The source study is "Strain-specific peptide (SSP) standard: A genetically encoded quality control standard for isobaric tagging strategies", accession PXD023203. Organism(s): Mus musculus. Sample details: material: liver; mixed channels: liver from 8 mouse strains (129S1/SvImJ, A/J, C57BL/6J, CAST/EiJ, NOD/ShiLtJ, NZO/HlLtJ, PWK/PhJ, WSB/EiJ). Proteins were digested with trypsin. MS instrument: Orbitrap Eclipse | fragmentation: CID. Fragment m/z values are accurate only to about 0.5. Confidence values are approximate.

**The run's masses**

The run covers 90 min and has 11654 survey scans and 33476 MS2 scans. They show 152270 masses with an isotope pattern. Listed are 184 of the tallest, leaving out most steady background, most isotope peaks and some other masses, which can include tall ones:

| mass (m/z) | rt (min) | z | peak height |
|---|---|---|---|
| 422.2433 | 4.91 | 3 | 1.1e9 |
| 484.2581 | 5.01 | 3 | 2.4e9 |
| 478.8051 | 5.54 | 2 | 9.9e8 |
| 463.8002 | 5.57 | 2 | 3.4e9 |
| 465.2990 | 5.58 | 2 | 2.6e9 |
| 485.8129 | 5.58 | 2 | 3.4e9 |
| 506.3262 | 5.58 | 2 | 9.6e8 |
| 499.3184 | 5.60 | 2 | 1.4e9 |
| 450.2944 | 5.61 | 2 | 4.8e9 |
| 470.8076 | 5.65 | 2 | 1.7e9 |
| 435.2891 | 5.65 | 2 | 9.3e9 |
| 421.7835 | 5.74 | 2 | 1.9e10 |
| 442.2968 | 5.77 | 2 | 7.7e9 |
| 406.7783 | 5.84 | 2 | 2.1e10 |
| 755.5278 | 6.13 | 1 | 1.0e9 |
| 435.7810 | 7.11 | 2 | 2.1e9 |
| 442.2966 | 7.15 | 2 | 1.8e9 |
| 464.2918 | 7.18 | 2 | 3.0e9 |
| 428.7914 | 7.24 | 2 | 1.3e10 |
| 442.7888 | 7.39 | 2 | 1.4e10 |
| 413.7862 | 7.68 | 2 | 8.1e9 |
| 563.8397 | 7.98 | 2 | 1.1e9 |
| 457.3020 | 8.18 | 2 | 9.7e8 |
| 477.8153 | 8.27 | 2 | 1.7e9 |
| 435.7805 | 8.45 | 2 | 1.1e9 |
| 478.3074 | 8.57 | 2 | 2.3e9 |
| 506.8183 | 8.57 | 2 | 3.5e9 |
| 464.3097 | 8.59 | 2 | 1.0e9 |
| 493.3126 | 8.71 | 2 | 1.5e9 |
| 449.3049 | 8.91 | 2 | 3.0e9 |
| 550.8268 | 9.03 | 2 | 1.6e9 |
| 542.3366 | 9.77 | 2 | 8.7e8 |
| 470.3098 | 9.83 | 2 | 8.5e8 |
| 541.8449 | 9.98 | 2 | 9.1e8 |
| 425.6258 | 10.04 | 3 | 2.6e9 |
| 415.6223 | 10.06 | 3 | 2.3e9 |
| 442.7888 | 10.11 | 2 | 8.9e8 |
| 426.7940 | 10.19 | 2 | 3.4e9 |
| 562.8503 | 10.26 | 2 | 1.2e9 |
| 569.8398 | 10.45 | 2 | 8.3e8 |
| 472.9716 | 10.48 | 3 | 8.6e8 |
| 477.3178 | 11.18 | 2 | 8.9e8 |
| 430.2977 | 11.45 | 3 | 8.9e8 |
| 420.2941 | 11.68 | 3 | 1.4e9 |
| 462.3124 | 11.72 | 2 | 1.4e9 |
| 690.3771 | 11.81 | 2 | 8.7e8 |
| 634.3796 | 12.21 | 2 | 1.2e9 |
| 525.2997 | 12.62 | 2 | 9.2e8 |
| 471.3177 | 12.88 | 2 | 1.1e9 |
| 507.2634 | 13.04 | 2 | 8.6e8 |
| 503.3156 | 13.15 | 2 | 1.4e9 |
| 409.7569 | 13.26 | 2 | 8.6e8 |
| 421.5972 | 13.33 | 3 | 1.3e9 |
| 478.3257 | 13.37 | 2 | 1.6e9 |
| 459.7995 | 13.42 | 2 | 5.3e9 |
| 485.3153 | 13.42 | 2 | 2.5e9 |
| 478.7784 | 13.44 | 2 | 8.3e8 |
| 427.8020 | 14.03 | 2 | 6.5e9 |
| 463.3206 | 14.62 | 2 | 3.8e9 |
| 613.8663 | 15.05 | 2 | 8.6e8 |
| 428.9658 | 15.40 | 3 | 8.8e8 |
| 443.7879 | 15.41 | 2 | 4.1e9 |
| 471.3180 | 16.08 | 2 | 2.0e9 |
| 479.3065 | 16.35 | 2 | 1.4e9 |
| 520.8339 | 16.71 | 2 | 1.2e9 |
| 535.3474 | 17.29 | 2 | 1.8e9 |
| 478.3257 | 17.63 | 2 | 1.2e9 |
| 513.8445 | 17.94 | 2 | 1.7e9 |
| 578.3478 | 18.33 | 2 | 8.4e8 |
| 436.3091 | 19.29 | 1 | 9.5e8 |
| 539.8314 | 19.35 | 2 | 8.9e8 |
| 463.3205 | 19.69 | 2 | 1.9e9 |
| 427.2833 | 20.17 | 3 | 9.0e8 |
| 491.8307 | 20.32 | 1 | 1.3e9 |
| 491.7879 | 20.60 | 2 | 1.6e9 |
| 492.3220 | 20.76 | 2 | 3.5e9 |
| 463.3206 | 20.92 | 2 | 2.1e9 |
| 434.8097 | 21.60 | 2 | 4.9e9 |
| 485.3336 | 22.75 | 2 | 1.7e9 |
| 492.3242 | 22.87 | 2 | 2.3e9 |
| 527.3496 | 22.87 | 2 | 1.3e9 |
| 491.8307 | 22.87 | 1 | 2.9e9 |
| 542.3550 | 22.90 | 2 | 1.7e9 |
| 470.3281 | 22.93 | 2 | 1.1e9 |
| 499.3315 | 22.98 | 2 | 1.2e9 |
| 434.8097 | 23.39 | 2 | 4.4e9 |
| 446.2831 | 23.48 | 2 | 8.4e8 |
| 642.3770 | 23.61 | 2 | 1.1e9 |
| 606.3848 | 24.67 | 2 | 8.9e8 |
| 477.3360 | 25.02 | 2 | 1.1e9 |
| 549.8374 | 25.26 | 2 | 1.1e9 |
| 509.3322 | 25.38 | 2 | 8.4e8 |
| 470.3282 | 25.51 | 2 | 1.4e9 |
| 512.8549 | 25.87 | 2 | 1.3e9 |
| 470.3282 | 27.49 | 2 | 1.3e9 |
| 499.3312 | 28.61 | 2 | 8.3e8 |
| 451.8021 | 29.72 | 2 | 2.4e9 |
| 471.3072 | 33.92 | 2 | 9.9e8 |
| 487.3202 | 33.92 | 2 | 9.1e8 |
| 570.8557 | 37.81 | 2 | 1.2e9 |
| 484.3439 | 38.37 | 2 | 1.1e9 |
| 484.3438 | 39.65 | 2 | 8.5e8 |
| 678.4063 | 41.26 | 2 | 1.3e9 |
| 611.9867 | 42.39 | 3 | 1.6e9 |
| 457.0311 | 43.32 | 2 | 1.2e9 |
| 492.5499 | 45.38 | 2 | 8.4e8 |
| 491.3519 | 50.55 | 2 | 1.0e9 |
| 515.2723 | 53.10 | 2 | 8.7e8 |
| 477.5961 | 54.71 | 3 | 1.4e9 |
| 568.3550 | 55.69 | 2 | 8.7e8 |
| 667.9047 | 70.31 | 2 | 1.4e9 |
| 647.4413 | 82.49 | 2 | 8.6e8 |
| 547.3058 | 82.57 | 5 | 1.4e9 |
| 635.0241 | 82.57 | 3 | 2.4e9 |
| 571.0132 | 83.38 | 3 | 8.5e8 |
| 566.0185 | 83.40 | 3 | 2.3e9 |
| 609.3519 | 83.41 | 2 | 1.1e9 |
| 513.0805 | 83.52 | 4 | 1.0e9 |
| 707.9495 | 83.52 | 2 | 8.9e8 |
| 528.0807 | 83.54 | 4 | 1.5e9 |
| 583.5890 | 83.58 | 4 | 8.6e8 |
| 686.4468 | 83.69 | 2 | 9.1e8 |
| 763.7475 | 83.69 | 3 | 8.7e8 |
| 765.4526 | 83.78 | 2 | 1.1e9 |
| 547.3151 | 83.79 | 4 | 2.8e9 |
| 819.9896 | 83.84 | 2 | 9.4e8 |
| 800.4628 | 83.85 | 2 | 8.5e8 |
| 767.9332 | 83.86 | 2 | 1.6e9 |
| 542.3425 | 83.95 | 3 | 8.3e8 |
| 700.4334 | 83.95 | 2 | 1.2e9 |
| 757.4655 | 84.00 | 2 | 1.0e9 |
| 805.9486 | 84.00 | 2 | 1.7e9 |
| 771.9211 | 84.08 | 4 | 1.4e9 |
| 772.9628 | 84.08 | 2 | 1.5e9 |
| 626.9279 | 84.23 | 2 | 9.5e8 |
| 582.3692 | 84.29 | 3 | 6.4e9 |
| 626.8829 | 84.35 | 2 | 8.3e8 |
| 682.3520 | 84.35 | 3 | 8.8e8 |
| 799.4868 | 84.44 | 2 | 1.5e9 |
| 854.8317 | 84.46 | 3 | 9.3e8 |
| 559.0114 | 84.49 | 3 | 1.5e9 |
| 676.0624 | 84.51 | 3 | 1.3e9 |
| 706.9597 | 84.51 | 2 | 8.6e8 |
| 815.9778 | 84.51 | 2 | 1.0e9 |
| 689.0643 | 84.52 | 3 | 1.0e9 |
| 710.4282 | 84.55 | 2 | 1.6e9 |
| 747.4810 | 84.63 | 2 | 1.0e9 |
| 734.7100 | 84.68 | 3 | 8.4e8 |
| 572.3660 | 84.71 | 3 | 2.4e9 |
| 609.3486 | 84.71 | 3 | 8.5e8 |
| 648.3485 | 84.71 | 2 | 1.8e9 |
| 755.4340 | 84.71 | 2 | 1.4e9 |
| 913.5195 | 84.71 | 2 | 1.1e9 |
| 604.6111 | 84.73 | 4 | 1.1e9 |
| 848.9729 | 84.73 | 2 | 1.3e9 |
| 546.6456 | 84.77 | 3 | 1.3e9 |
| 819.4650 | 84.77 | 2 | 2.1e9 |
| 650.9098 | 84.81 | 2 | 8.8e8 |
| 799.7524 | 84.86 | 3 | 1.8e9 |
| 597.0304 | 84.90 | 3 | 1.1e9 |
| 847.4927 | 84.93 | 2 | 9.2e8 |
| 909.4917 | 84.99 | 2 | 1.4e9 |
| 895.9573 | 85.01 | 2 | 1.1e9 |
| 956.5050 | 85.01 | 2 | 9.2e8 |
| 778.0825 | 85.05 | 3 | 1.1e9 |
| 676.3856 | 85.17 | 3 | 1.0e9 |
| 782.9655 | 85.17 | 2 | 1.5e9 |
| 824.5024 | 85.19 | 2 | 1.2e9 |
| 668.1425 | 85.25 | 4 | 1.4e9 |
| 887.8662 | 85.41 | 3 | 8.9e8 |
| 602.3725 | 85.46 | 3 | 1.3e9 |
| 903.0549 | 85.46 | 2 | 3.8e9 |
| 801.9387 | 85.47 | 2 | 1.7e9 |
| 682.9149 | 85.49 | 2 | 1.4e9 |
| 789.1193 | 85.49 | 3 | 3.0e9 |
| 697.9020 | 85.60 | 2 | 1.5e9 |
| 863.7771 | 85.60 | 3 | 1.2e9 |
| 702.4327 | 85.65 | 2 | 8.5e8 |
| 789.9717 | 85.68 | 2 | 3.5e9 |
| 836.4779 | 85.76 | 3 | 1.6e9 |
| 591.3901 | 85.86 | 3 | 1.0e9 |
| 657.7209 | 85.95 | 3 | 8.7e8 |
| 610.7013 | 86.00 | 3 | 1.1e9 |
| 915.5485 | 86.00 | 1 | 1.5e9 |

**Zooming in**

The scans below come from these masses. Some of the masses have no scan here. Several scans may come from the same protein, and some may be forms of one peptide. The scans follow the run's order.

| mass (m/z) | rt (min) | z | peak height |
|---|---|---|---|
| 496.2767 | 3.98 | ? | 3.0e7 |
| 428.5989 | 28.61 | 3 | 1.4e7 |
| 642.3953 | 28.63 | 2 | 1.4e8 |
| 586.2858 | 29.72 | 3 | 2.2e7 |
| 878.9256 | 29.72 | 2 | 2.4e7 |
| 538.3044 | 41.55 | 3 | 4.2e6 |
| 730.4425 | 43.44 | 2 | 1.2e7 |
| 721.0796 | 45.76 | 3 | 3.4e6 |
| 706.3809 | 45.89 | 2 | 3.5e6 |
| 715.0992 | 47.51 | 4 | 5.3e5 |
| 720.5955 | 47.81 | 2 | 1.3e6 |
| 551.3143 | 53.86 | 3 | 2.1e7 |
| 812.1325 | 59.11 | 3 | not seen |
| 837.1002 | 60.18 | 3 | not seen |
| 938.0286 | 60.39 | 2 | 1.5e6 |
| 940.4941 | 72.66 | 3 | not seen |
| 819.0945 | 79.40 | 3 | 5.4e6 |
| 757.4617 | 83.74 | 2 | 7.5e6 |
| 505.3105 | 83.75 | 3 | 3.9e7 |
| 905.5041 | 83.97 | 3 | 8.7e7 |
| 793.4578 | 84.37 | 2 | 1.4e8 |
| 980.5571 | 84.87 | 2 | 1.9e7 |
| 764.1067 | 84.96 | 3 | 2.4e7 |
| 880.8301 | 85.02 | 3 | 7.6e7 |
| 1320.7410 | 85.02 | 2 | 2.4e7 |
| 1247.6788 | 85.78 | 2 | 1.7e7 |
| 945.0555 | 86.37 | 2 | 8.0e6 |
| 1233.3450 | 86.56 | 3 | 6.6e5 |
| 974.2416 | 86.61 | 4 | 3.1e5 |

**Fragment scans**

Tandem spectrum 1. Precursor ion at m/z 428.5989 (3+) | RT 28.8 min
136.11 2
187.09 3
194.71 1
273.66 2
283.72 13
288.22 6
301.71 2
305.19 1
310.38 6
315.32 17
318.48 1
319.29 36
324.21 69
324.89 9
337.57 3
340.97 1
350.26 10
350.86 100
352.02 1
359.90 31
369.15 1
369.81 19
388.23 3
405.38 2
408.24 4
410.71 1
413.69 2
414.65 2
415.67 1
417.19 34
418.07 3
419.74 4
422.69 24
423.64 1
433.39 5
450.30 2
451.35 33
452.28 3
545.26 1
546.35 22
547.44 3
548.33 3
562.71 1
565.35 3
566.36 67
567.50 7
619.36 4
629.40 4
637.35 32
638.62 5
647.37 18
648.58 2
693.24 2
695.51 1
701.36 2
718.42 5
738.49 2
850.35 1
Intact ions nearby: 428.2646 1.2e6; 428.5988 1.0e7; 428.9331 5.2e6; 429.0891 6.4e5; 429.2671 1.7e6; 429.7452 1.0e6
Assigned peaks: 451.35 y1 +K[TMTpro]; 566.36 y2 +D; 283.72 y2^2+; 637.35 y3 +A; 319.29 y3^2+; 647.37 b4; 324.21 b4^2+; 718.42 b5 +A; 359.90 b5^2+; 417.19 b6^2+ +D; 619.36 y3-H2O; 629.40 b4-H2O; 315.32 b4-H2O^2+; 350.86 b5-H2O^2+; 408.24 b6-H2O^2+; 422.69 precursor-H2O^3+; 452.28 y1 M+1; 567.50 y2 M+1
Matches:
* [TMTpro]-LTGAADK[TMTpro]: 85%
From: Gamma-butyrobetaine dioxygenase (Bbox1, Q924Y0)

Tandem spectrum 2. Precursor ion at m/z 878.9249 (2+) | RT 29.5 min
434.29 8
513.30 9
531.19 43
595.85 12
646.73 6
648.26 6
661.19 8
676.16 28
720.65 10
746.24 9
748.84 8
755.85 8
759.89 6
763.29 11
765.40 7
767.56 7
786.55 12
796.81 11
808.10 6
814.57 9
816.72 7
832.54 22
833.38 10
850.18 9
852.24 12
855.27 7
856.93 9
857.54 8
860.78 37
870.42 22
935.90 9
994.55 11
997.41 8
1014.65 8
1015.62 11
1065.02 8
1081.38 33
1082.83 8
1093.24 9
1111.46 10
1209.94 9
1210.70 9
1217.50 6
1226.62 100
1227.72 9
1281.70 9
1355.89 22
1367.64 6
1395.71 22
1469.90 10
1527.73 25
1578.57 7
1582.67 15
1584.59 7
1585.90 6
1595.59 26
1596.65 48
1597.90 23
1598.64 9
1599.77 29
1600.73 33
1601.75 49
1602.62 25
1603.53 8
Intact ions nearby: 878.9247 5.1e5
Assigned peaks: 531.19 y4; 994.55 y8; 1081.38 y9 +S; 1210.70 y10 +E; 1281.70 y11 +A; 1395.71 y12 +N; 676.16 b4; 763.29 b5 +S; 850.18 b6 +S; 997.41 b7 +F; 1111.46 b8 +N; 1226.62 b9 +D; 1582.67 b12 +ENL; 513.30 y4-H2O; 746.24 b5-NH3; 648.26 a4; 1227.72 b9 M+1
Matches:
* [TMTpro]-GNAESSFNDENLR: 99%
From: Cytochrome P450 2D10 (Cyp2d10, P24456)

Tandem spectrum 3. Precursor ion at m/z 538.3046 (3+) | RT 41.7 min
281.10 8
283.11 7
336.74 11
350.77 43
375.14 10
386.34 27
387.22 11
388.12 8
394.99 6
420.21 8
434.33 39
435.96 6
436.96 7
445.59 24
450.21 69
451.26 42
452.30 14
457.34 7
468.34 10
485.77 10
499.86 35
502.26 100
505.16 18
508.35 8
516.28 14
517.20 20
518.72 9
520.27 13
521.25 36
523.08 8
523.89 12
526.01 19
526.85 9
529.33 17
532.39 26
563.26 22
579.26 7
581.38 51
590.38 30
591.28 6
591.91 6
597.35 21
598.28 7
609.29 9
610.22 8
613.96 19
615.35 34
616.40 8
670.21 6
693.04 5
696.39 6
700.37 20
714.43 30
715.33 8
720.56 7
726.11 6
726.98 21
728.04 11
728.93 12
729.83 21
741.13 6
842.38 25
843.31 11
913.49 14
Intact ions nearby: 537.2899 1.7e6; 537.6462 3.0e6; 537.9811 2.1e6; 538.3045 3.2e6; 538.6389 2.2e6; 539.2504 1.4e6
Assigned peaks: 387.22 y3 +LVR; 516.28 y4 +E; 615.35 y5 +V; 714.43 y6 +V; 913.49 y8 +AQ; 457.34 y8^2+; 526.01 y9^2+ +H; 590.38 y10^2+ +E; 434.33 b1 +[TMTpro]-E; 563.26 b2 +E; 700.37 b3 +H; 350.77 b3^2+; 386.34 b4^2+ +A; 450.21 b5^2+ +Q; 499.86 b6^2+ +V; 613.96 b8^2+ +VE; 696.39 y6-H2O; 532.39 precursor-H2O^3+; 616.40 y5 M+1; 715.33 y6 M+1
Matches:
* [TMTpro]-EEHAQVVELVR: 99%
From: Na(+)/H(+) exchange regulatory cofactor NHE-RF3 (Pdzk1, Q9JIL4)

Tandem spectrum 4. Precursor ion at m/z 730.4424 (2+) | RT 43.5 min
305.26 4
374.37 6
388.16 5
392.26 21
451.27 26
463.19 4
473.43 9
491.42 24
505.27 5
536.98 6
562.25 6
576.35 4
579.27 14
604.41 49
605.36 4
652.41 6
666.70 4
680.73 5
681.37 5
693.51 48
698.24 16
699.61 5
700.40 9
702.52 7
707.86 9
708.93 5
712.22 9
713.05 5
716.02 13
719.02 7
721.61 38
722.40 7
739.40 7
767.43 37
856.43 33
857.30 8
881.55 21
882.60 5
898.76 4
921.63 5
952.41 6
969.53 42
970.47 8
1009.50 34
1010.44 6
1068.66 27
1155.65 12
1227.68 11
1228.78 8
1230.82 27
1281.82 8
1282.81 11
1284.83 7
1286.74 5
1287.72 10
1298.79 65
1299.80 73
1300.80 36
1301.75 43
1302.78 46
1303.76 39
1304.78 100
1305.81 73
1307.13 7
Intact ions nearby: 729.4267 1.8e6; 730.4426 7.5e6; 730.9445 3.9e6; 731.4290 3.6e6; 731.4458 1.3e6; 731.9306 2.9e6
Assigned peaks: 451.27 y1 +K[TMTpro]; 579.27 y2 +Q; 693.51 y3 +N; 856.43 y4 +Y; 969.53 y5 +L; 1068.66 y6 +V; 392.26 b1 +[TMTpro]-S; 491.42 b2 +V; 604.41 b3 +L; 767.43 b4 +Y; 881.55 b5 +N; 1009.50 b6 +Q; 562.25 y2-NH3; 473.43 b2-H2O; 463.19 a2; 576.35 a3; 739.40 a4; 721.61 precursor-H2O^2+; 605.36 b3 M+1; 857.30 y4 M+1; 882.60 b5 M+1; 970.47 y5 M+1; 1010.44 b6 M+1
Matches:
* [TMTpro]-SVLYNQK[TMTpro]: 99%
From: UDP-glucuronosyltransferase 2A3 (Ugt2a3, Q8BWQ1)

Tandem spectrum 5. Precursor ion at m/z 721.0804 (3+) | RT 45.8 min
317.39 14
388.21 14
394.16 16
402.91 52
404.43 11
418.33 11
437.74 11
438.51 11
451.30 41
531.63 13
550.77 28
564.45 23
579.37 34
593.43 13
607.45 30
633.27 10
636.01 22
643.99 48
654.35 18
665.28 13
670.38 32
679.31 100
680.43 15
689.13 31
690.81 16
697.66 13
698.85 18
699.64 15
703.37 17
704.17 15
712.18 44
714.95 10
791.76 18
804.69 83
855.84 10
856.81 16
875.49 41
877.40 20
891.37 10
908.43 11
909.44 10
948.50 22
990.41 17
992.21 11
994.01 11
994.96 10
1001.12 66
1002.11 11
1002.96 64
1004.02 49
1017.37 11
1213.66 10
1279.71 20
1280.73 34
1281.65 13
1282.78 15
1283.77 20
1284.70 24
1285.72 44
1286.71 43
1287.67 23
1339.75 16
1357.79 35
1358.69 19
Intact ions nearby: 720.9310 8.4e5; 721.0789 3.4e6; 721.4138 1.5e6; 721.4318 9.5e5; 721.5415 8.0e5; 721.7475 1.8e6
Assigned peaks: 451.30 y1 +K[TMTpro]; 579.37 y2 +Q; 402.91 y4^2+ +PQ; 891.37 y5 +S; 948.50 y6 +G; 531.63 y7^2+ +L; 643.99 y9^2+ +PQ; 633.27 b3 +[TMTpro]-RGD; 317.39 b3^2+; 875.49 b5 +LE; 550.77 b7^2+ +PQ; 1213.66 b8 +L; 607.45 b8^2+; 636.01 b9^2+ +G; 1357.79 b10 +S; 679.31 b10^2+; 855.84 b13^2+ +PQQ; 1339.75 b10-H2O; 670.38 b10-H2O^2+; 1358.69 b10 M+1
Matches:
* [TMTpro]-RGDLEPQLGSPQQK[TMTpro]: 99%
From: von Willebrand factor A domain-containing protein 8 (Vwa8, Q8CC88)

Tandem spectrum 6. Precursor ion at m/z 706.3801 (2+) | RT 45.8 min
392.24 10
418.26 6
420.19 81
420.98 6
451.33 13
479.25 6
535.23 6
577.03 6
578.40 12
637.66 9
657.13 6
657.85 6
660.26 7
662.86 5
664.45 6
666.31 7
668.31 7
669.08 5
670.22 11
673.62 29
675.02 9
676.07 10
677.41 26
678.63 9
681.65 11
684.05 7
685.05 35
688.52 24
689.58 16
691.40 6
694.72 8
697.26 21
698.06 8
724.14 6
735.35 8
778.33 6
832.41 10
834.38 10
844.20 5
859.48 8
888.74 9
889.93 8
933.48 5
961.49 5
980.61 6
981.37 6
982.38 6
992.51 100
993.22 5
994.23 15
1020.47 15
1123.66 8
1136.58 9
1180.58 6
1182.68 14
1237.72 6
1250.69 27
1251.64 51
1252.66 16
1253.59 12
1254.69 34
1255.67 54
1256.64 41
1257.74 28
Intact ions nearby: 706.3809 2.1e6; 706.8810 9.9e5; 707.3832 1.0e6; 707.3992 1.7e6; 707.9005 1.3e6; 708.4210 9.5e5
Assigned peaks: 420.19 y4; 535.23 y5 +D; 735.35 y7 +TV; 834.38 y8 +V; 933.48 y9 +V; 1020.47 y10 +S; 392.24 b1 +[TMTpro]-S; 479.25 b2 +S; 578.40 b3 +V; 677.41 b4 +V; 778.33 b5 +T; 992.51 b7 +VD; 1123.66 b8 +M; 1180.58 b9 +G; 1237.72 b10 +G; 859.48 b6-H2O; 451.33 a2; 697.26 precursor-H2O^2+
Matches:
* [TMTpro]-SSVVTVDMGGR: 99%
From: von Willebrand factor A domain-containing protein 8 (Vwa8, Q8CC88)

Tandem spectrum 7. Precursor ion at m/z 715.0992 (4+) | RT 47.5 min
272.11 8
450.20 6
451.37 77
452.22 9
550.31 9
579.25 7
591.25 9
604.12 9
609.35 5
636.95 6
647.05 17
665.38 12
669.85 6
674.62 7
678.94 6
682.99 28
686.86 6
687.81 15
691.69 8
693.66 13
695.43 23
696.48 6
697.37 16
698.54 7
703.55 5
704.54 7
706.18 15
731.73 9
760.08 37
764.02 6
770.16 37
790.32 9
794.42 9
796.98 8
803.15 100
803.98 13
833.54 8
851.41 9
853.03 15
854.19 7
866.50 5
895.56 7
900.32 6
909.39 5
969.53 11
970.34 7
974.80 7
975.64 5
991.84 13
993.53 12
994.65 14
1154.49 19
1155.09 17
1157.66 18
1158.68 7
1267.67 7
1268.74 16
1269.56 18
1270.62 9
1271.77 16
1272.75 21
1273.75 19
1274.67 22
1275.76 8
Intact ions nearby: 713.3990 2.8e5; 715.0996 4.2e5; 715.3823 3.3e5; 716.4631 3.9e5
Assigned peaks: 451.37 y1 +K[TMTpro]; 550.31 y2 +V; 665.38 y3 +D; 794.42 y4 +E; 909.39 y5 +D; 991.84 y14^2+; 704.54 y16^3+ +AG; 695.43 b12^2+; 760.08 b13^2+ +E; 853.03 b15^2+ +GE; 770.16 y19-H2O^3+ or b20^3+; 1154.49 b20^2+ or y19-H2O^2+; 452.22 y1 M+1
Matches:
* [TMTpro]-VAGGGTAGGDRWEGEDEDEDVK[TMTpro]: 99%
From: Eukaryotic translation initiation factor 3 subunit J-A (Eif3j1, Q3UGC7) (or a close relative)

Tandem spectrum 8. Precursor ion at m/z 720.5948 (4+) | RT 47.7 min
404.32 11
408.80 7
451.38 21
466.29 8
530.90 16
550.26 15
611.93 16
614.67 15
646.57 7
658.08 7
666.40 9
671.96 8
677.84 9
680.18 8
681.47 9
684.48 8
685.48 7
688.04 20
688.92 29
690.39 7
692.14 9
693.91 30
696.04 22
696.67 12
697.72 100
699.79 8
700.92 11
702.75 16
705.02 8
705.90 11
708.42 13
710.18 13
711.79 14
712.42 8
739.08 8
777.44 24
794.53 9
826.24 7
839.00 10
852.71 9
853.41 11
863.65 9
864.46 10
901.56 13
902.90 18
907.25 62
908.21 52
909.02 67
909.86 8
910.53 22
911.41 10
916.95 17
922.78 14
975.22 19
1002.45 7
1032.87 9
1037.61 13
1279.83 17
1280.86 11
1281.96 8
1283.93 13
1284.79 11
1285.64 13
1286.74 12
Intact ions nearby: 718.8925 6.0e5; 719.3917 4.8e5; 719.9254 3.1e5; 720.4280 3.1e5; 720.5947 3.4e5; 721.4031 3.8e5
Compared with scan 7, the neutral mass is about 21.98 Da heavier. Recurring here: scan 7's b15^2+, y1 and y2.
Assigned peaks: 451.38 y1 +K[TMTpro]; 550.26 y2 +V; 408.80 y4^2+ +E[Cation:Na]D; 466.29 y5^2+ +D; 530.90 y6^2+ +E; 681.47 y9^2+ +GED; 839.00 y11^2+ +WE; 916.95 y12^2+ +R; 611.93 y12^3+; 826.24 y21^3+; 404.32 b1 +[TMTpro]-V; 646.57 b5; 853.41 b15^2+; 910.53 b16^2+ +D; 975.22 b17^2+ +E; 1032.87 b18^2+ +D; 901.56 b16-H2O^2+
Matches:
* [TMTpro]-VAGGGTAGGDRWEGEDEDEDVK[TMTpro] plus a sodium ion in place of a proton (+21.982 Da), site not determined: 90%
From: Eukaryotic translation initiation factor 3 subunit J-A (Eif3j1, Q3UGC7) (or a close relative)

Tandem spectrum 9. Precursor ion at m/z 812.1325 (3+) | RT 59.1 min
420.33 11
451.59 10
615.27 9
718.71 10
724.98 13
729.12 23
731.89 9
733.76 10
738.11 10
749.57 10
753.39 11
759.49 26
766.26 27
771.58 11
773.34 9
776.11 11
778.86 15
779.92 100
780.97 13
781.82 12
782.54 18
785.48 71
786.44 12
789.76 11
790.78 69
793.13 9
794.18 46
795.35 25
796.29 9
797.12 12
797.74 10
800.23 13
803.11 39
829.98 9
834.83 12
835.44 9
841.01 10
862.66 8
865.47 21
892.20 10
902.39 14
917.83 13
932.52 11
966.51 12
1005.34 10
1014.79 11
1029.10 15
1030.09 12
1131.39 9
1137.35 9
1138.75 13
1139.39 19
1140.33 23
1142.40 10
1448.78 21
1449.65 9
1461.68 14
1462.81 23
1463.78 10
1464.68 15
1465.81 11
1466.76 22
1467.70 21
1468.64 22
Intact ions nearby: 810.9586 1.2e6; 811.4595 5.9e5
Assigned peaks: 766.26 y4; 865.47 y5 +V; 729.12 b7^2+; 785.48 b8^2+ +I; 834.83 b9^2+ +V; 892.20 b10^2+ +N
Matches:
* [TMTpro]-K[TMTpro]SEEM[Oxidation]LNIVNNSK[TMTpro]: 98%
From: Cytochrome P450 1A2 (Cyp1a2, P00186)

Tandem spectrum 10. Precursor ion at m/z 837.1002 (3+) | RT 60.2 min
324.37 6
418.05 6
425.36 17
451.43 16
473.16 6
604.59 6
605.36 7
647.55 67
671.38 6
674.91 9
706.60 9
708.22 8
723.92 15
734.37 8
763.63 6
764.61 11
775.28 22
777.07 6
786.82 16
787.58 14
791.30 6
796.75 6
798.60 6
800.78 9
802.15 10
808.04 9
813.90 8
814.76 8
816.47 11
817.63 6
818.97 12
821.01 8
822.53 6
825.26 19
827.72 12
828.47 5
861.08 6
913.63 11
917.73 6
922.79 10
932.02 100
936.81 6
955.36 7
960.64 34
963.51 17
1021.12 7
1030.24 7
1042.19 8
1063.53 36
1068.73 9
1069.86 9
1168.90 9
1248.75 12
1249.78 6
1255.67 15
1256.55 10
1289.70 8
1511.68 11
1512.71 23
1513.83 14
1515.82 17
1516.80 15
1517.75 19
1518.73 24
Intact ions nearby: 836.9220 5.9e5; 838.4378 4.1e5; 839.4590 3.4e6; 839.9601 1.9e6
Assigned peaks: 451.43 y1 +K[TMTpro]; 647.55 y3 +PV; 324.37 y3^2+; 963.51 y6 +DNS; 723.92 y11^2+; 825.26 y13^2+ +VC; 960.64 b6; 1063.53 b7 +C; 1289.70 b9 +PE; 932.02 b15^2+; 1030.24 b17^2+ +PV; 822.53 b13-H2O^2+; 1021.12 b17-H2O^2+
Matches:
* [TMTpro]-NQQEGVCPEGSIDNSPVK[TMTpro]: 99%
From: Serotransferrin (Tf, Q921I1)

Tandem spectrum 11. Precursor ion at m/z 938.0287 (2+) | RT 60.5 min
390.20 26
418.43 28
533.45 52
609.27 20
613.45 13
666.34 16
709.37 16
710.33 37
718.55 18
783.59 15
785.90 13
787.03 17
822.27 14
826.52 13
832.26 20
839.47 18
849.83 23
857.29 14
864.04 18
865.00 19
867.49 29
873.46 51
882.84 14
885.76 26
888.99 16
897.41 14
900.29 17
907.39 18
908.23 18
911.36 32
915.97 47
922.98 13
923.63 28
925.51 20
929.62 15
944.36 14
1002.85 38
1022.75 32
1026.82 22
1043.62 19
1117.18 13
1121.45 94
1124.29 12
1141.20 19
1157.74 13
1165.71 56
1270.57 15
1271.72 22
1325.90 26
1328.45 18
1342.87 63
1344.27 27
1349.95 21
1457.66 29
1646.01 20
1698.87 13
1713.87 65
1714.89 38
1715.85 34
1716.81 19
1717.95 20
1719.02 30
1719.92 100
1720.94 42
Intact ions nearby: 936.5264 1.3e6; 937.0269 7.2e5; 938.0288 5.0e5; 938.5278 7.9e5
Assigned peaks: 609.27 y3 +TGK[TMTpro]; 710.33 y4 +T; 873.46 y5 +Y; 1043.62 y7 +VA; 1157.74 y8 +N; 1271.72 y9 +N; 1342.87 y10 +A; 1457.66 y11 +D; 418.43 b1 +[TMTpro]-I; 533.45 b2 +D; 718.55 b4 +AN; 1002.85 b7 +NVA; 1165.71 b8 +Y; 1325.90 y10-NH3
Matches:
* [TMTpro]-IDANNVAYTTGK[TMTpro]: 99%
From: Gamma-butyrobetaine dioxygenase (Bbox1, Q924Y0)

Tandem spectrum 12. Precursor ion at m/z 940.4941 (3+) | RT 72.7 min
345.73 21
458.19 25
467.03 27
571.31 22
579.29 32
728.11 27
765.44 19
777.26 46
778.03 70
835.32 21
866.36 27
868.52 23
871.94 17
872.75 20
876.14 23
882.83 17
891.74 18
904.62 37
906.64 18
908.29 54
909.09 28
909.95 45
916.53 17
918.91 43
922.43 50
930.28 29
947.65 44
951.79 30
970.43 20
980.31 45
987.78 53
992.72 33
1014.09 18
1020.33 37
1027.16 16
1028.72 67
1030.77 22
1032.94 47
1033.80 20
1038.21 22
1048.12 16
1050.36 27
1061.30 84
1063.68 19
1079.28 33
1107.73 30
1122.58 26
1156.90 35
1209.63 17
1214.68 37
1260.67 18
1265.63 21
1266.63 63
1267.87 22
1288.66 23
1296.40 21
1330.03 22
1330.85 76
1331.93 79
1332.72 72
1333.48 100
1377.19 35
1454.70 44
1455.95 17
Assigned peaks: 579.29 y3 +AGK[TMTpro]; 458.19 y7^2+; 1454.70 y13; 728.11 y13^2+; 777.26 y14^2+ +V; 835.32 y15^2+ +D; 970.43 y18^2+ +AVT; 1214.68 y24^2+; 1266.63 b11; 1156.90 b23^2+
Matches:
* [TMTpro]-SGASTATAVTDVPSGNLAGAGEAGK[TMTpro] with a sodium ion in place of a proton (+21.982 Da) (unlocalised): 30%
From: Coronin-1B (Coro1b, Q9WUM3), if the peptide is right

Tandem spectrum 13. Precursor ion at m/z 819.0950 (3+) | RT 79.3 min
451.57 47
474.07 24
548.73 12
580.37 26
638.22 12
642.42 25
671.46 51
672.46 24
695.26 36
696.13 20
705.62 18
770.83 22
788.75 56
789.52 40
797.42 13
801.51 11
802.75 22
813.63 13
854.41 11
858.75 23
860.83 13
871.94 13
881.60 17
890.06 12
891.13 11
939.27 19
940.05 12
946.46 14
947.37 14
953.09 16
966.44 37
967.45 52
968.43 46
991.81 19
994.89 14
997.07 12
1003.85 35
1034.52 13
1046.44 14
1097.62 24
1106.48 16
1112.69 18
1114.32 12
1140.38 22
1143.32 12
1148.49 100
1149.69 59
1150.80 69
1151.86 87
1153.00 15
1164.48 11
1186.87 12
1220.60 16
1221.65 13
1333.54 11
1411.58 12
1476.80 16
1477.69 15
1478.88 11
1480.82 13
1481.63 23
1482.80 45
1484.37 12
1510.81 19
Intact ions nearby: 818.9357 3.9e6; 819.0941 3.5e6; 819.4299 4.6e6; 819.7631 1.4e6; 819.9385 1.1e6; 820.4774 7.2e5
Assigned peaks: 451.57 y1 +K[TMTpro]; 580.37 y2 +E; 695.26 y3 +D; 946.46 y5 +NH; 801.51 y10^2+; 854.41 b4; 871.94 b11-H2O^2+; 696.13 y3 M+1
Matches:
* [TMTpro]-C[Carbamidomethyl]IYINQWQVNHDEK[TMTpro]: 99%
From: Cytochrome P450 1A2 (Cyp1a2, P00186)

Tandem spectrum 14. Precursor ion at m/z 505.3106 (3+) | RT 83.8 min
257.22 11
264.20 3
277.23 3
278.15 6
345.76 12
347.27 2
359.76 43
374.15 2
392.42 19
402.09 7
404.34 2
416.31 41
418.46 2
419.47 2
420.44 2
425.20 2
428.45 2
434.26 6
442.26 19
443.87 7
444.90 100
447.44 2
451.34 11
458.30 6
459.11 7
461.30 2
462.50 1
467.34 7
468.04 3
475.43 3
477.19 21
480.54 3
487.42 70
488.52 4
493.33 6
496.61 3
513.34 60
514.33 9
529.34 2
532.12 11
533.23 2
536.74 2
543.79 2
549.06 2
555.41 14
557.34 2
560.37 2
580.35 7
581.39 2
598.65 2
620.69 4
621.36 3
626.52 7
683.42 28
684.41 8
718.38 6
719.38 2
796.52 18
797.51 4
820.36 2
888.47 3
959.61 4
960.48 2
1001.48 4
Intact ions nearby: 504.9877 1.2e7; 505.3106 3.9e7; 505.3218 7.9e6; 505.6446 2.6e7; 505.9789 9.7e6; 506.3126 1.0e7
Assigned peaks: 416.31 y4; 513.34 y5 +P; 626.52 y6 +L; 683.42 y7 +G; 796.52 y8 +L; 959.61 y9 +Y; 480.54 y9^2+; 442.26 b1 +[TMTpro]-H; 555.41 b2 +I; 718.38 b3 +Y; 359.76 b3^2+; 888.47 b5 +LG; 444.90 b5^2+; 257.22 y5^2+ or y2-NH3; 514.33 y5 M+1; 684.41 y7 M+1; 719.38 b3 M+1; 797.51 y8 M+1; 960.48 y9 M+1
Matches:
* [TMTpro]-HIYLGLPAAVR: 99%
From: Solute carrier organic anion transporter family member 1A1 (Slco1a1, Q9QXZ6)

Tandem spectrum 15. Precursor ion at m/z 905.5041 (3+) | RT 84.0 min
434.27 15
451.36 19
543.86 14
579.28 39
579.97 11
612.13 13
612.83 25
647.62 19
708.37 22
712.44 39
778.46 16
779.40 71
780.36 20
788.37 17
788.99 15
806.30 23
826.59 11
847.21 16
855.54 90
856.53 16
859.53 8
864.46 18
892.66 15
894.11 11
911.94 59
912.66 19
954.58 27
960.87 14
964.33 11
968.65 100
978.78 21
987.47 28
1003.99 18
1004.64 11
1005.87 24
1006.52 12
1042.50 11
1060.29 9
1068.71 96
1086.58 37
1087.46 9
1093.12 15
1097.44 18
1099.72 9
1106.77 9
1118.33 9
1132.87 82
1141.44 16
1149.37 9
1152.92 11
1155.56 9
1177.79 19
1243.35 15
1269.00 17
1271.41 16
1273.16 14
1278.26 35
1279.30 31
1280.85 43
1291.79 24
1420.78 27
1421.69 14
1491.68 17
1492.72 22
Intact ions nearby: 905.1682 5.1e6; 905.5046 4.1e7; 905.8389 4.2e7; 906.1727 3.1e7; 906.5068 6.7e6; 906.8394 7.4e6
Assigned peaks: 451.36 y1 +K[TMTpro]; 579.28 y3 +GA; 708.37 y4 +E; 779.40 y5 +A; 892.66 y6 +I; 1177.79 y9 +GDL; 1291.79 y10 +N; 1420.78 y11 +E; 1491.68 y12 +A; 864.46 y14^2+ +VH; 964.33 y16^2+ +AQ; 1141.44 y20^2+; 788.37 b5; 859.53 b6 +A; 987.47 b7 +Q; 1086.58 b8 +V; 712.44 b11^2+ +HAE; 855.54 b14^2+ +NGD; 911.94 b15^2+ +L; 968.65 b16^2+ +I; 1003.99 b17^2+ +A; 1068.71 b18^2+ +E; 1097.44 b19^2+ +G; 1132.87 b20^2+ +A; 788.99 b13-H2O^2+; 434.27 b1 or y1-NH3; 543.86 y13^3+ or b8^2+; 780.36 y5 M+1; 1087.46 b8 M+1; 1421.69 y11 M+1
Matches:
* [TMTpro]-EIGAIAQVHAENGDLIAEGAK[TMTpro]: 99%
From: Dihydropyrimidinase (Dpys, Q9EQF5)

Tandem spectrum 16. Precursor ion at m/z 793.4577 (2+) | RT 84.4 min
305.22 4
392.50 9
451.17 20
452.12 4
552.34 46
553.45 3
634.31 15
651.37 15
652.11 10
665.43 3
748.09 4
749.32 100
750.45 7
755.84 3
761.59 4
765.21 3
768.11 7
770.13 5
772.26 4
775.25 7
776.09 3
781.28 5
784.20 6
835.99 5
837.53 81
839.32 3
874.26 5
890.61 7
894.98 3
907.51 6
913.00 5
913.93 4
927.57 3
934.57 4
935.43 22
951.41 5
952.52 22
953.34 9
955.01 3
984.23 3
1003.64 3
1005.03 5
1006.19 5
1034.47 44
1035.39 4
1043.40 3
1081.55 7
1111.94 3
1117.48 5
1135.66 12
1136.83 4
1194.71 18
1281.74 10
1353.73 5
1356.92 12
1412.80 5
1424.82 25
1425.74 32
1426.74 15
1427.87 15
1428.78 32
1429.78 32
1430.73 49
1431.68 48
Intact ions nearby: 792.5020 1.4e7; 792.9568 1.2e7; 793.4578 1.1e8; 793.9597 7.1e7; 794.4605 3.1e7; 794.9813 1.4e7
Assigned peaks: 451.17 y1 +K[TMTpro]; 552.34 y2 +T; 651.37 y3 +V; 837.53 y4 +W; 952.52 y5 +D; 1081.55 y6 +E; 1194.71 y7 +L; 634.31 b3 +[TMTpro]-SLE; 749.32 b4 +D; 935.43 b5 +W; 1034.47 b6 +V; 1135.66 b7 +T; 934.57 y5-H2O; 1117.48 b7-H2O; 907.51 a5; 452.12 y1 M+1; 553.45 y2 M+1; 750.45 b4 M+1; 953.34 y5 M+1; 1035.39 b6 M+1; 1136.83 b7 M+1
Matches:
* [TMTpro]-SLEDWVTK[TMTpro]: 99%
From: Cytochrome P450 2D10 (Cyp2d10, P24456) (or a close relative)

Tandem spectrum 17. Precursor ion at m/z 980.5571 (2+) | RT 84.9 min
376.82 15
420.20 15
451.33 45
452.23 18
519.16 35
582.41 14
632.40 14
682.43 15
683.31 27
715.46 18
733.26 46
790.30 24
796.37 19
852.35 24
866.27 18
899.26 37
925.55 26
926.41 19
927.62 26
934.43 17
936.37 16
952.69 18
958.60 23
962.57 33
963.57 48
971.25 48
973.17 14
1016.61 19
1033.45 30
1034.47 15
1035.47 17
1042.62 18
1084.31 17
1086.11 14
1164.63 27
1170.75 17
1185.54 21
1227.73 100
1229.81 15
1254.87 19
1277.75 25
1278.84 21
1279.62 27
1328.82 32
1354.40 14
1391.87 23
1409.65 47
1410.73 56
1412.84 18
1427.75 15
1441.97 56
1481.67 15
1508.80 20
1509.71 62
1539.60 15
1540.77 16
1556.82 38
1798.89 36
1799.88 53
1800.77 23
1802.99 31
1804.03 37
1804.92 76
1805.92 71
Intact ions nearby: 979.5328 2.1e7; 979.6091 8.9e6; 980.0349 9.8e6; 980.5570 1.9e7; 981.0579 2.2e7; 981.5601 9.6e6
Assigned peaks: 451.33 y1 +K[TMTpro]; 582.41 y2 +M; 683.31 y3 +T; 796.37 y4 +L; 1016.61 y6 +YG; 1227.73 y8 +PN; 1328.82 y9 +T; 1441.97 y10 +L; 1556.82 y11 +D; 519.16 b2 +[TMTpro]-VD; 632.40 b3 +L; 733.26 b4 +T; 1164.63 b8; 1277.75 b9 +L; 1509.71 b11 +TM; 715.46 b4-H2O; 927.62 b6-NH3; 971.25 precursor-H2O^2+; 452.23 y1 M+1; 1278.84 b9 M+1
Matches:
* [TMTpro]-VDLTPNYGLTMK[TMTpro]: 99%
From: Cytochrome P450 1A2 (Cyp1a2, P00186)

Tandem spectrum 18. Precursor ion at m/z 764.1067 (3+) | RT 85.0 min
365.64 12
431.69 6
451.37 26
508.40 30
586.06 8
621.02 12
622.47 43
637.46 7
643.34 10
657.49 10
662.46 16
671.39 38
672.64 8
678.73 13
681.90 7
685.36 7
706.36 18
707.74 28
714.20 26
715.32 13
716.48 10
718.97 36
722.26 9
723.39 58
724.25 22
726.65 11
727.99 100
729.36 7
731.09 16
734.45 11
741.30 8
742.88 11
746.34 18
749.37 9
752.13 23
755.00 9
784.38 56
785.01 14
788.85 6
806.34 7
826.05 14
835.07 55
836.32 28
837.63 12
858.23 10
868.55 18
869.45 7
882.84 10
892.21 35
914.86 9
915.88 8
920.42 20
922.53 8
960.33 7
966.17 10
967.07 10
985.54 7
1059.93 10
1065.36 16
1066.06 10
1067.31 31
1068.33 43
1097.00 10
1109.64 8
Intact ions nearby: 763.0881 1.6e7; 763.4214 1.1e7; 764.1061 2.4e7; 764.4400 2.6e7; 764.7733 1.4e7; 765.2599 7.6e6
Assigned peaks: 451.37 y1 +K[TMTpro]; 508.40 y2 +G; 622.47 y3 +N; 723.39 y4 +T; 621.02 b8^2+; 671.39 b9^2+ +T; 727.99 b10^2+ +L; 784.38 b11^2+ +I; 835.07 b12^2+ +T; 892.21 b13^2+ +N; 662.46 b9-H2O^2+; 718.97 b10-H2O^2+; 826.05 b12-H2O^2+; 724.25 y4 M+1
Matches:
* [TMTpro]-GRPDLYSFTLITNGK[TMTpro]: 99%
From: Cytochrome P450 1A2 (Cyp1a2, P00186) (or a close relative)

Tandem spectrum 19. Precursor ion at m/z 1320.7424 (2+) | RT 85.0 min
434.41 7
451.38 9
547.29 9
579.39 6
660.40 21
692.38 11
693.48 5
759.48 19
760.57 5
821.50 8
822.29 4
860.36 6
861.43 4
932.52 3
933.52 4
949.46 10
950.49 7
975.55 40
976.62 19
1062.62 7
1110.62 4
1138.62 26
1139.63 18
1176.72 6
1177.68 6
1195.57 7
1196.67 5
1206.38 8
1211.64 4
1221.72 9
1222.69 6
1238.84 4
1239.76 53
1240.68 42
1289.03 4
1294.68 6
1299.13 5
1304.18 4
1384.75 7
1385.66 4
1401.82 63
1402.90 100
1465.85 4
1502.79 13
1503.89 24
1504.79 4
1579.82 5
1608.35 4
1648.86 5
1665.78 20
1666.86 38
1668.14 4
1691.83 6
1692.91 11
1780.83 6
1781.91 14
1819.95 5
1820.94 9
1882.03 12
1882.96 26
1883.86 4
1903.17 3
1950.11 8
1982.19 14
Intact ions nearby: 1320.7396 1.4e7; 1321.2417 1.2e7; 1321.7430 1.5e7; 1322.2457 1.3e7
Assigned peaks: 451.38 y1 +K[TMTpro]; 579.39 y2 +Q; 692.38 y3 +L; 821.50 y4 +E; 949.46 y5 +Q; 1062.62 y6 +L; 1176.72 y7 +N; 1401.82 y9 +PQ; 1502.79 y10 +T; 1665.78 y11 +Y; 1780.83 y12 +D; 1882.03 y13 +T; 547.29 b2 +[TMTpro]-EI; 660.40 b3 +I; 759.48 b4 +V; 975.55 b6 +TD; 1138.62 b7 +Y; 1239.76 b8 +T; 1691.83 b12; 1819.95 b13 +Q; 1384.75 y9-NH3; 1648.86 y11-NH3; 1221.72 b8-H2O; 1110.62 a7; 1211.64 a8; 693.48 y3 M+1; 760.57 b4 M+1; 950.49 y5 M+1; 976.62 b6 M+1; 1139.63 b7 M+1; 1177.68 y7 M+1; 1240.68 b8 M+1; 1385.66 y9-NH3 M+1
Matches:
* [TMTpro]-EIIVTDYTPQNLQELQK[TMTpro]: 99%
From: Indolethylamine N-methyltransferase (Inmt, P40936)

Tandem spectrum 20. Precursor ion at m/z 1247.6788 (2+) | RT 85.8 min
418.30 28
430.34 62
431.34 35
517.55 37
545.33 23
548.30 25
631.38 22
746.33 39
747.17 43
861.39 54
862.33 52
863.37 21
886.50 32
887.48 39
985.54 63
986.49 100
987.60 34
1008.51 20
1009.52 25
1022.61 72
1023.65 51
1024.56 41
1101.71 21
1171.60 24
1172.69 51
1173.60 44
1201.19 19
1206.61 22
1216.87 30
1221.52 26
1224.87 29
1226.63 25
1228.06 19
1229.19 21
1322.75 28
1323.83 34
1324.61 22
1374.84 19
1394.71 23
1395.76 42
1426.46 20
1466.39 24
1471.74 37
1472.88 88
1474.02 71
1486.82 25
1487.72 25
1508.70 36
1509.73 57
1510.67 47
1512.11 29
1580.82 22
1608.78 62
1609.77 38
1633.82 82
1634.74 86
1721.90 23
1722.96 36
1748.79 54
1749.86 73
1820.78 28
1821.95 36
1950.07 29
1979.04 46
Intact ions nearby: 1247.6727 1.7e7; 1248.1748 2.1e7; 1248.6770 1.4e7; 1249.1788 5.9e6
Assigned peaks: 430.34 y4; 545.33 y5 +D; 886.50 y8 +LVE; 985.54 y9 +V; 1171.60 y11 +AD; 1486.82 y14 +SQ[Deamidated]V; 1633.82 y15 +F; 1748.79 y16 +D; 418.30 b1 +[TMTpro]-I; 631.38 b3 +VN; 746.33 b4 +D; 861.39 b5 +D; 1008.51 b6 +F; 1394.71 b10; 1509.73 b11 +D; 1608.78 b12 +V; 1721.90 b13 +L; 1950.07 b15 +VE; 1206.61 b8-H2O; 1580.82 a12; 1487.72 y14 M+1; 1510.67 b11 M+1; 1609.77 b12 M+1; 1634.74 y15 M+1
Matches:
* [TMTpro]-IVNDDFSQ[Deamidated]VADVLVEDGVVR: 90%
From: Dihydropyrimidinase (Dpys, Q9EQF5)

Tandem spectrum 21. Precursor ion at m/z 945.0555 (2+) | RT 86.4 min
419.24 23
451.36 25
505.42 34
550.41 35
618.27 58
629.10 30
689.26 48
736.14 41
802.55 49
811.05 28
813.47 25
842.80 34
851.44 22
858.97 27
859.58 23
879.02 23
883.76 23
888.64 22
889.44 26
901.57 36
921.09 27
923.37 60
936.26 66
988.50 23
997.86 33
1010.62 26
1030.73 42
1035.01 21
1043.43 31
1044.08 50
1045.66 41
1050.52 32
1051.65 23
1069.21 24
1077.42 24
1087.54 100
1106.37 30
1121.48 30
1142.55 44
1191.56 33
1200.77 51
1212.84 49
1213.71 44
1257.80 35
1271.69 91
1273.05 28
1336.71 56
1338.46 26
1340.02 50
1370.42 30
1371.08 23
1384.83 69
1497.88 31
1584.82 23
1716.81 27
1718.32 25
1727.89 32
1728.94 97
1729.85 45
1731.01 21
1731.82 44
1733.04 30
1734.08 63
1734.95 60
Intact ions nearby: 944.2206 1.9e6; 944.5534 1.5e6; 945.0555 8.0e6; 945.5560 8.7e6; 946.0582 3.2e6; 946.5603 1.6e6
Assigned peaks: 859.58 y7; 988.50 y8 +E; 1087.54 y9 +V; 1200.77 y10 +I; 1271.69 y11 +A; 1384.83 y12 +L; 1497.88 y13 +L; 505.42 b2 +[TMTpro]-SL; 618.27 b3 +L; 802.55 b5 +AI; 901.57 b6 +V; 1030.73 b7 +E; 1257.80 b9 +NL; 936.26 precursor-H2O^2+
Matches:
* [TMTpro]-SLLAIVENLLTENR: 99%
From: Cytochrome P450 2D10 (Cyp2d10, P24456)

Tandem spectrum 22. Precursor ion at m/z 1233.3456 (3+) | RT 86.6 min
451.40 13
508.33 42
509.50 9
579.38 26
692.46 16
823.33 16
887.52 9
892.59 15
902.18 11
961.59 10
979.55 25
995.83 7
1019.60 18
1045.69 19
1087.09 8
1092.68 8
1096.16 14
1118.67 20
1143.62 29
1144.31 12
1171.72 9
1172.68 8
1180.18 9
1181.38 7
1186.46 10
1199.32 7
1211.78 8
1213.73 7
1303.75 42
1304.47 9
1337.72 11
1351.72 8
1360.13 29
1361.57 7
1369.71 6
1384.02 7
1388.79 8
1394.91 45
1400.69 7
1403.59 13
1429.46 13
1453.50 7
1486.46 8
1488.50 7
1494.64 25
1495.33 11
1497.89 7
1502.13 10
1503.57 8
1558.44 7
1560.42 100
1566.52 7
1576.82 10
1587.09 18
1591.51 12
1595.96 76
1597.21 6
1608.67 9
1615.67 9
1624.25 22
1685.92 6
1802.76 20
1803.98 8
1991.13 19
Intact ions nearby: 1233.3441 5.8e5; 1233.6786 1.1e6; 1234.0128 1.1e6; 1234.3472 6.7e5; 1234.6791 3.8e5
Assigned peaks: 451.40 y1 +K[TMTpro]; 508.33 y2 +G; 579.38 y3 +A; 692.46 y4 +L; 892.59 y6 +SL; 979.55 y7 +S; 1092.68 y8 +L; 1337.72 y10 +NM; 1394.91 y11 +G; 823.33 b5; 1019.60 b7 +PV; 1118.67 b8 +V; 1361.57 b10 +NE; 1576.82 b13 +SGA; 1802.76 b15 +IL; 902.18 b15^2+; 1991.13 b17 +GM; 1045.69 b18^2+ +V; 1096.16 b19^2+ +T; 1303.75 b23^2+; 1360.13 b24^2+ +L; 1403.59 b25^2+ +S; 1560.42 b28^2+ +SLL; 1624.25 b30^2+ +AG; 961.59 y7-H2O; 1429.46 y26-H2O^2+; 1087.09 b19-H2O^2+; 1143.62 b20-H2O^2+; 1587.09 b29-H2O^2+ or y29-NH3^2+; 509.50 y2 M+1
Matches:
* [TMTpro]-GFDQAPVVNESGAILGMVTLGNMLSSLLAGK[TMTpro]: 99%
From: Cystathionine beta-synthase (Cbs, Q91WT9)

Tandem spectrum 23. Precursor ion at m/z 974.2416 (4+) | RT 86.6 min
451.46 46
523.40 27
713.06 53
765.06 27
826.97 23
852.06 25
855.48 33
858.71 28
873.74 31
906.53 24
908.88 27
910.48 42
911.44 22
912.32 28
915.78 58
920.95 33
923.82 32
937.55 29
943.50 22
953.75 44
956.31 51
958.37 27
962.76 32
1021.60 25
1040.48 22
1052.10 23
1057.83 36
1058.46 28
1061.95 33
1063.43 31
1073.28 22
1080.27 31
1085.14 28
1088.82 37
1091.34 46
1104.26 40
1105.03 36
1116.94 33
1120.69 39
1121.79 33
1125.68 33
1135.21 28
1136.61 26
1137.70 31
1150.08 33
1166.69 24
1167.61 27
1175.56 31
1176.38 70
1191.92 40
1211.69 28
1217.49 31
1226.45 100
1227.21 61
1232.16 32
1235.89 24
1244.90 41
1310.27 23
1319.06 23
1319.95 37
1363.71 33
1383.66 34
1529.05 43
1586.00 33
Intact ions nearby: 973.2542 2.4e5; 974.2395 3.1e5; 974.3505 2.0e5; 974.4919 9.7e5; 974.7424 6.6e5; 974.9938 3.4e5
Assigned peaks: 451.46 y1 +K[TMTpro]; 1137.70 y7; 1175.56 y17^2+; 1226.45 y18^2+ +T; 1319.06 y19^2+ +W; 908.88 y20^3+ +S; 523.40 b2 +[TMTpro]-SM; 1586.00 b24^2+; 1166.69 y17-H2O^2+; 1310.27 b20^2+ or y19-H2O^2+
Matches:
* [TMTpro]-SMPEADFSSWTPLEFLVETFHDWITGNK[TMTpro] selected as M+1: 80%
From: Dihydropteridine reductase (Qdpr, Q8BVI4), if the peptide is right

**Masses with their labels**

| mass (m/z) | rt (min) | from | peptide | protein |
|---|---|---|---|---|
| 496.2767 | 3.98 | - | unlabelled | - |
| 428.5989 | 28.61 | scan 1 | [TMTpro]-LTGAADK[TMTpro] | Bbox1 |
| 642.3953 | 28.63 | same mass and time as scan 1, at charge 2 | [TMTpro]-LTGAADK[TMTpro] | Bbox1 |
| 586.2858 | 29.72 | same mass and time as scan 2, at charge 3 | [TMTpro]-GNAESSFNDENLR | Cyp2d10 |
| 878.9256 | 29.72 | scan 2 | [TMTpro]-GNAESSFNDENLR | Cyp2d10 |
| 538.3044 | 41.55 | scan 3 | [TMTpro]-EEHAQVVELVR | Pdzk1 |
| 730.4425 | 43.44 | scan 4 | [TMTpro]-SVLYNQK[TMTpro] | Ugt2a3 |
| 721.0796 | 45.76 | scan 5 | [TMTpro]-RGDLEPQLGSPQQK[TMTpro] | Vwa8 |
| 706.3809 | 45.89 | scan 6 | [TMTpro]-SSVVTVDMGGR | Vwa8 |
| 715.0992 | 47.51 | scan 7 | [TMTpro]-VAGGGTAGGDRWEGEDEDEDVK[TMTpro] | Eif3j1 (or a close relative) |
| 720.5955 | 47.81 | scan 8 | [TMTpro]-VAGGGTAGGDRWEGEDEDEDVK[TMTpro] and a sodium ion in place of a proton (+21.982 Da), position not fixed by the fragments | Eif3j1 (or a close relative) |
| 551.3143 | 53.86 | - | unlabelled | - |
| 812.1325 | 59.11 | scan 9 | [TMTpro]-K[TMTpro]SEEM[Oxidation]LNIVNNSK[TMTpro] | Cyp1a2 |
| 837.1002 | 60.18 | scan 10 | [TMTpro]-NQQEGVCPEGSIDNSPVK[TMTpro] | Tf |
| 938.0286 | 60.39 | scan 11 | [TMTpro]-IDANNVAYTTGK[TMTpro] | Bbox1 |
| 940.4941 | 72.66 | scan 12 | [TMTpro]-SGASTATAVTDVPSGNLAGAGEAGK[TMTpro], carrying a sodium ion in place of a proton (+21.982 Da) at an undetermined site (only a guess) | Coro1b, if the peptide is right |
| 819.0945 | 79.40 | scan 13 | [TMTpro]-C[Carbamidomethyl]IYINQWQVNHDEK[TMTpro] | Cyp1a2 |
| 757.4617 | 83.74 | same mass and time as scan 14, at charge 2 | [TMTpro]-HIYLGLPAAVR | Slco1a1 |
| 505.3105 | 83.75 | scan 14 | [TMTpro]-HIYLGLPAAVR | Slco1a1 |
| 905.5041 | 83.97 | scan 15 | [TMTpro]-EIGAIAQVHAENGDLIAEGAK[TMTpro] | Dpys |
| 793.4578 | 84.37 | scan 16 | [TMTpro]-SLEDWVTK[TMTpro] | Cyp2d10 (or a close relative) |
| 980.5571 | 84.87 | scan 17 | [TMTpro]-VDLTPNYGLTMK[TMTpro] | Cyp1a2 |
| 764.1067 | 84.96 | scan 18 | [TMTpro]-GRPDLYSFTLITNGK[TMTpro] | Cyp1a2 (or a close relative) |
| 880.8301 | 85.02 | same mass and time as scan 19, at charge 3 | [TMTpro]-EIIVTDYTPQNLQELQK[TMTpro] | Inmt |
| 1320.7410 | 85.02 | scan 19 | [TMTpro]-EIIVTDYTPQNLQELQK[TMTpro] | Inmt |
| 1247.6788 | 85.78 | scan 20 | [TMTpro]-IVNDDFSQ[Deamidated]VADVLVEDGVVR | Dpys |
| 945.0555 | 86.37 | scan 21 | [TMTpro]-SLLAIVENLLTENR | Cyp2d10 |
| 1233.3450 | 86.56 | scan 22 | [TMTpro]-GFDQAPVVNESGAILGMVTLGNMLSSLLAGK[TMTpro] | Cbs |
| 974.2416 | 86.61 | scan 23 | [TMTpro]-SMPEADFSSWTPLEFLVETFHDWITGNK[TMTpro] selected as M+1 (uncertain) | Qdpr, if the peptide is right |

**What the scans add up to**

- Scans 1 and 11: 2 peptides of Gamma-butyrobetaine dioxygenase (Bbox1, Q924Y0). These scans cover residues 152-158 and 187-198 of its 387 residues.
- Scans 2, 16 and 21: 3 peptides of Cytochrome P450 2D10 (Cyp2d10, P24456). These scans cover residues 151-158, 249-262 and 287-299 of its 504 residues. 1 of the peptides could also come from a close relative.
- Scans 5 and 6: 2 peptides of von Willebrand factor A domain-containing protein 8 (Vwa8, Q8CC88). These scans cover residues 1496-1506 and 1698-1711 of its 1905 residues.
- Scans 9, 13, 17 and 18: 4 peptides of Cytochrome P450 1A2 (Cyp1a2, P00186). These scans cover residues 106-120, 211-223, 404-417 and 487-498 of its 513 residues. 1 of the peptides could also come from a close relative.
- Scans 15 and 20: 2 peptides of Dihydropyrimidinase (Dpys, Q9EQF5). These scans cover residues 14-33 and 184-204 of its 519 residues.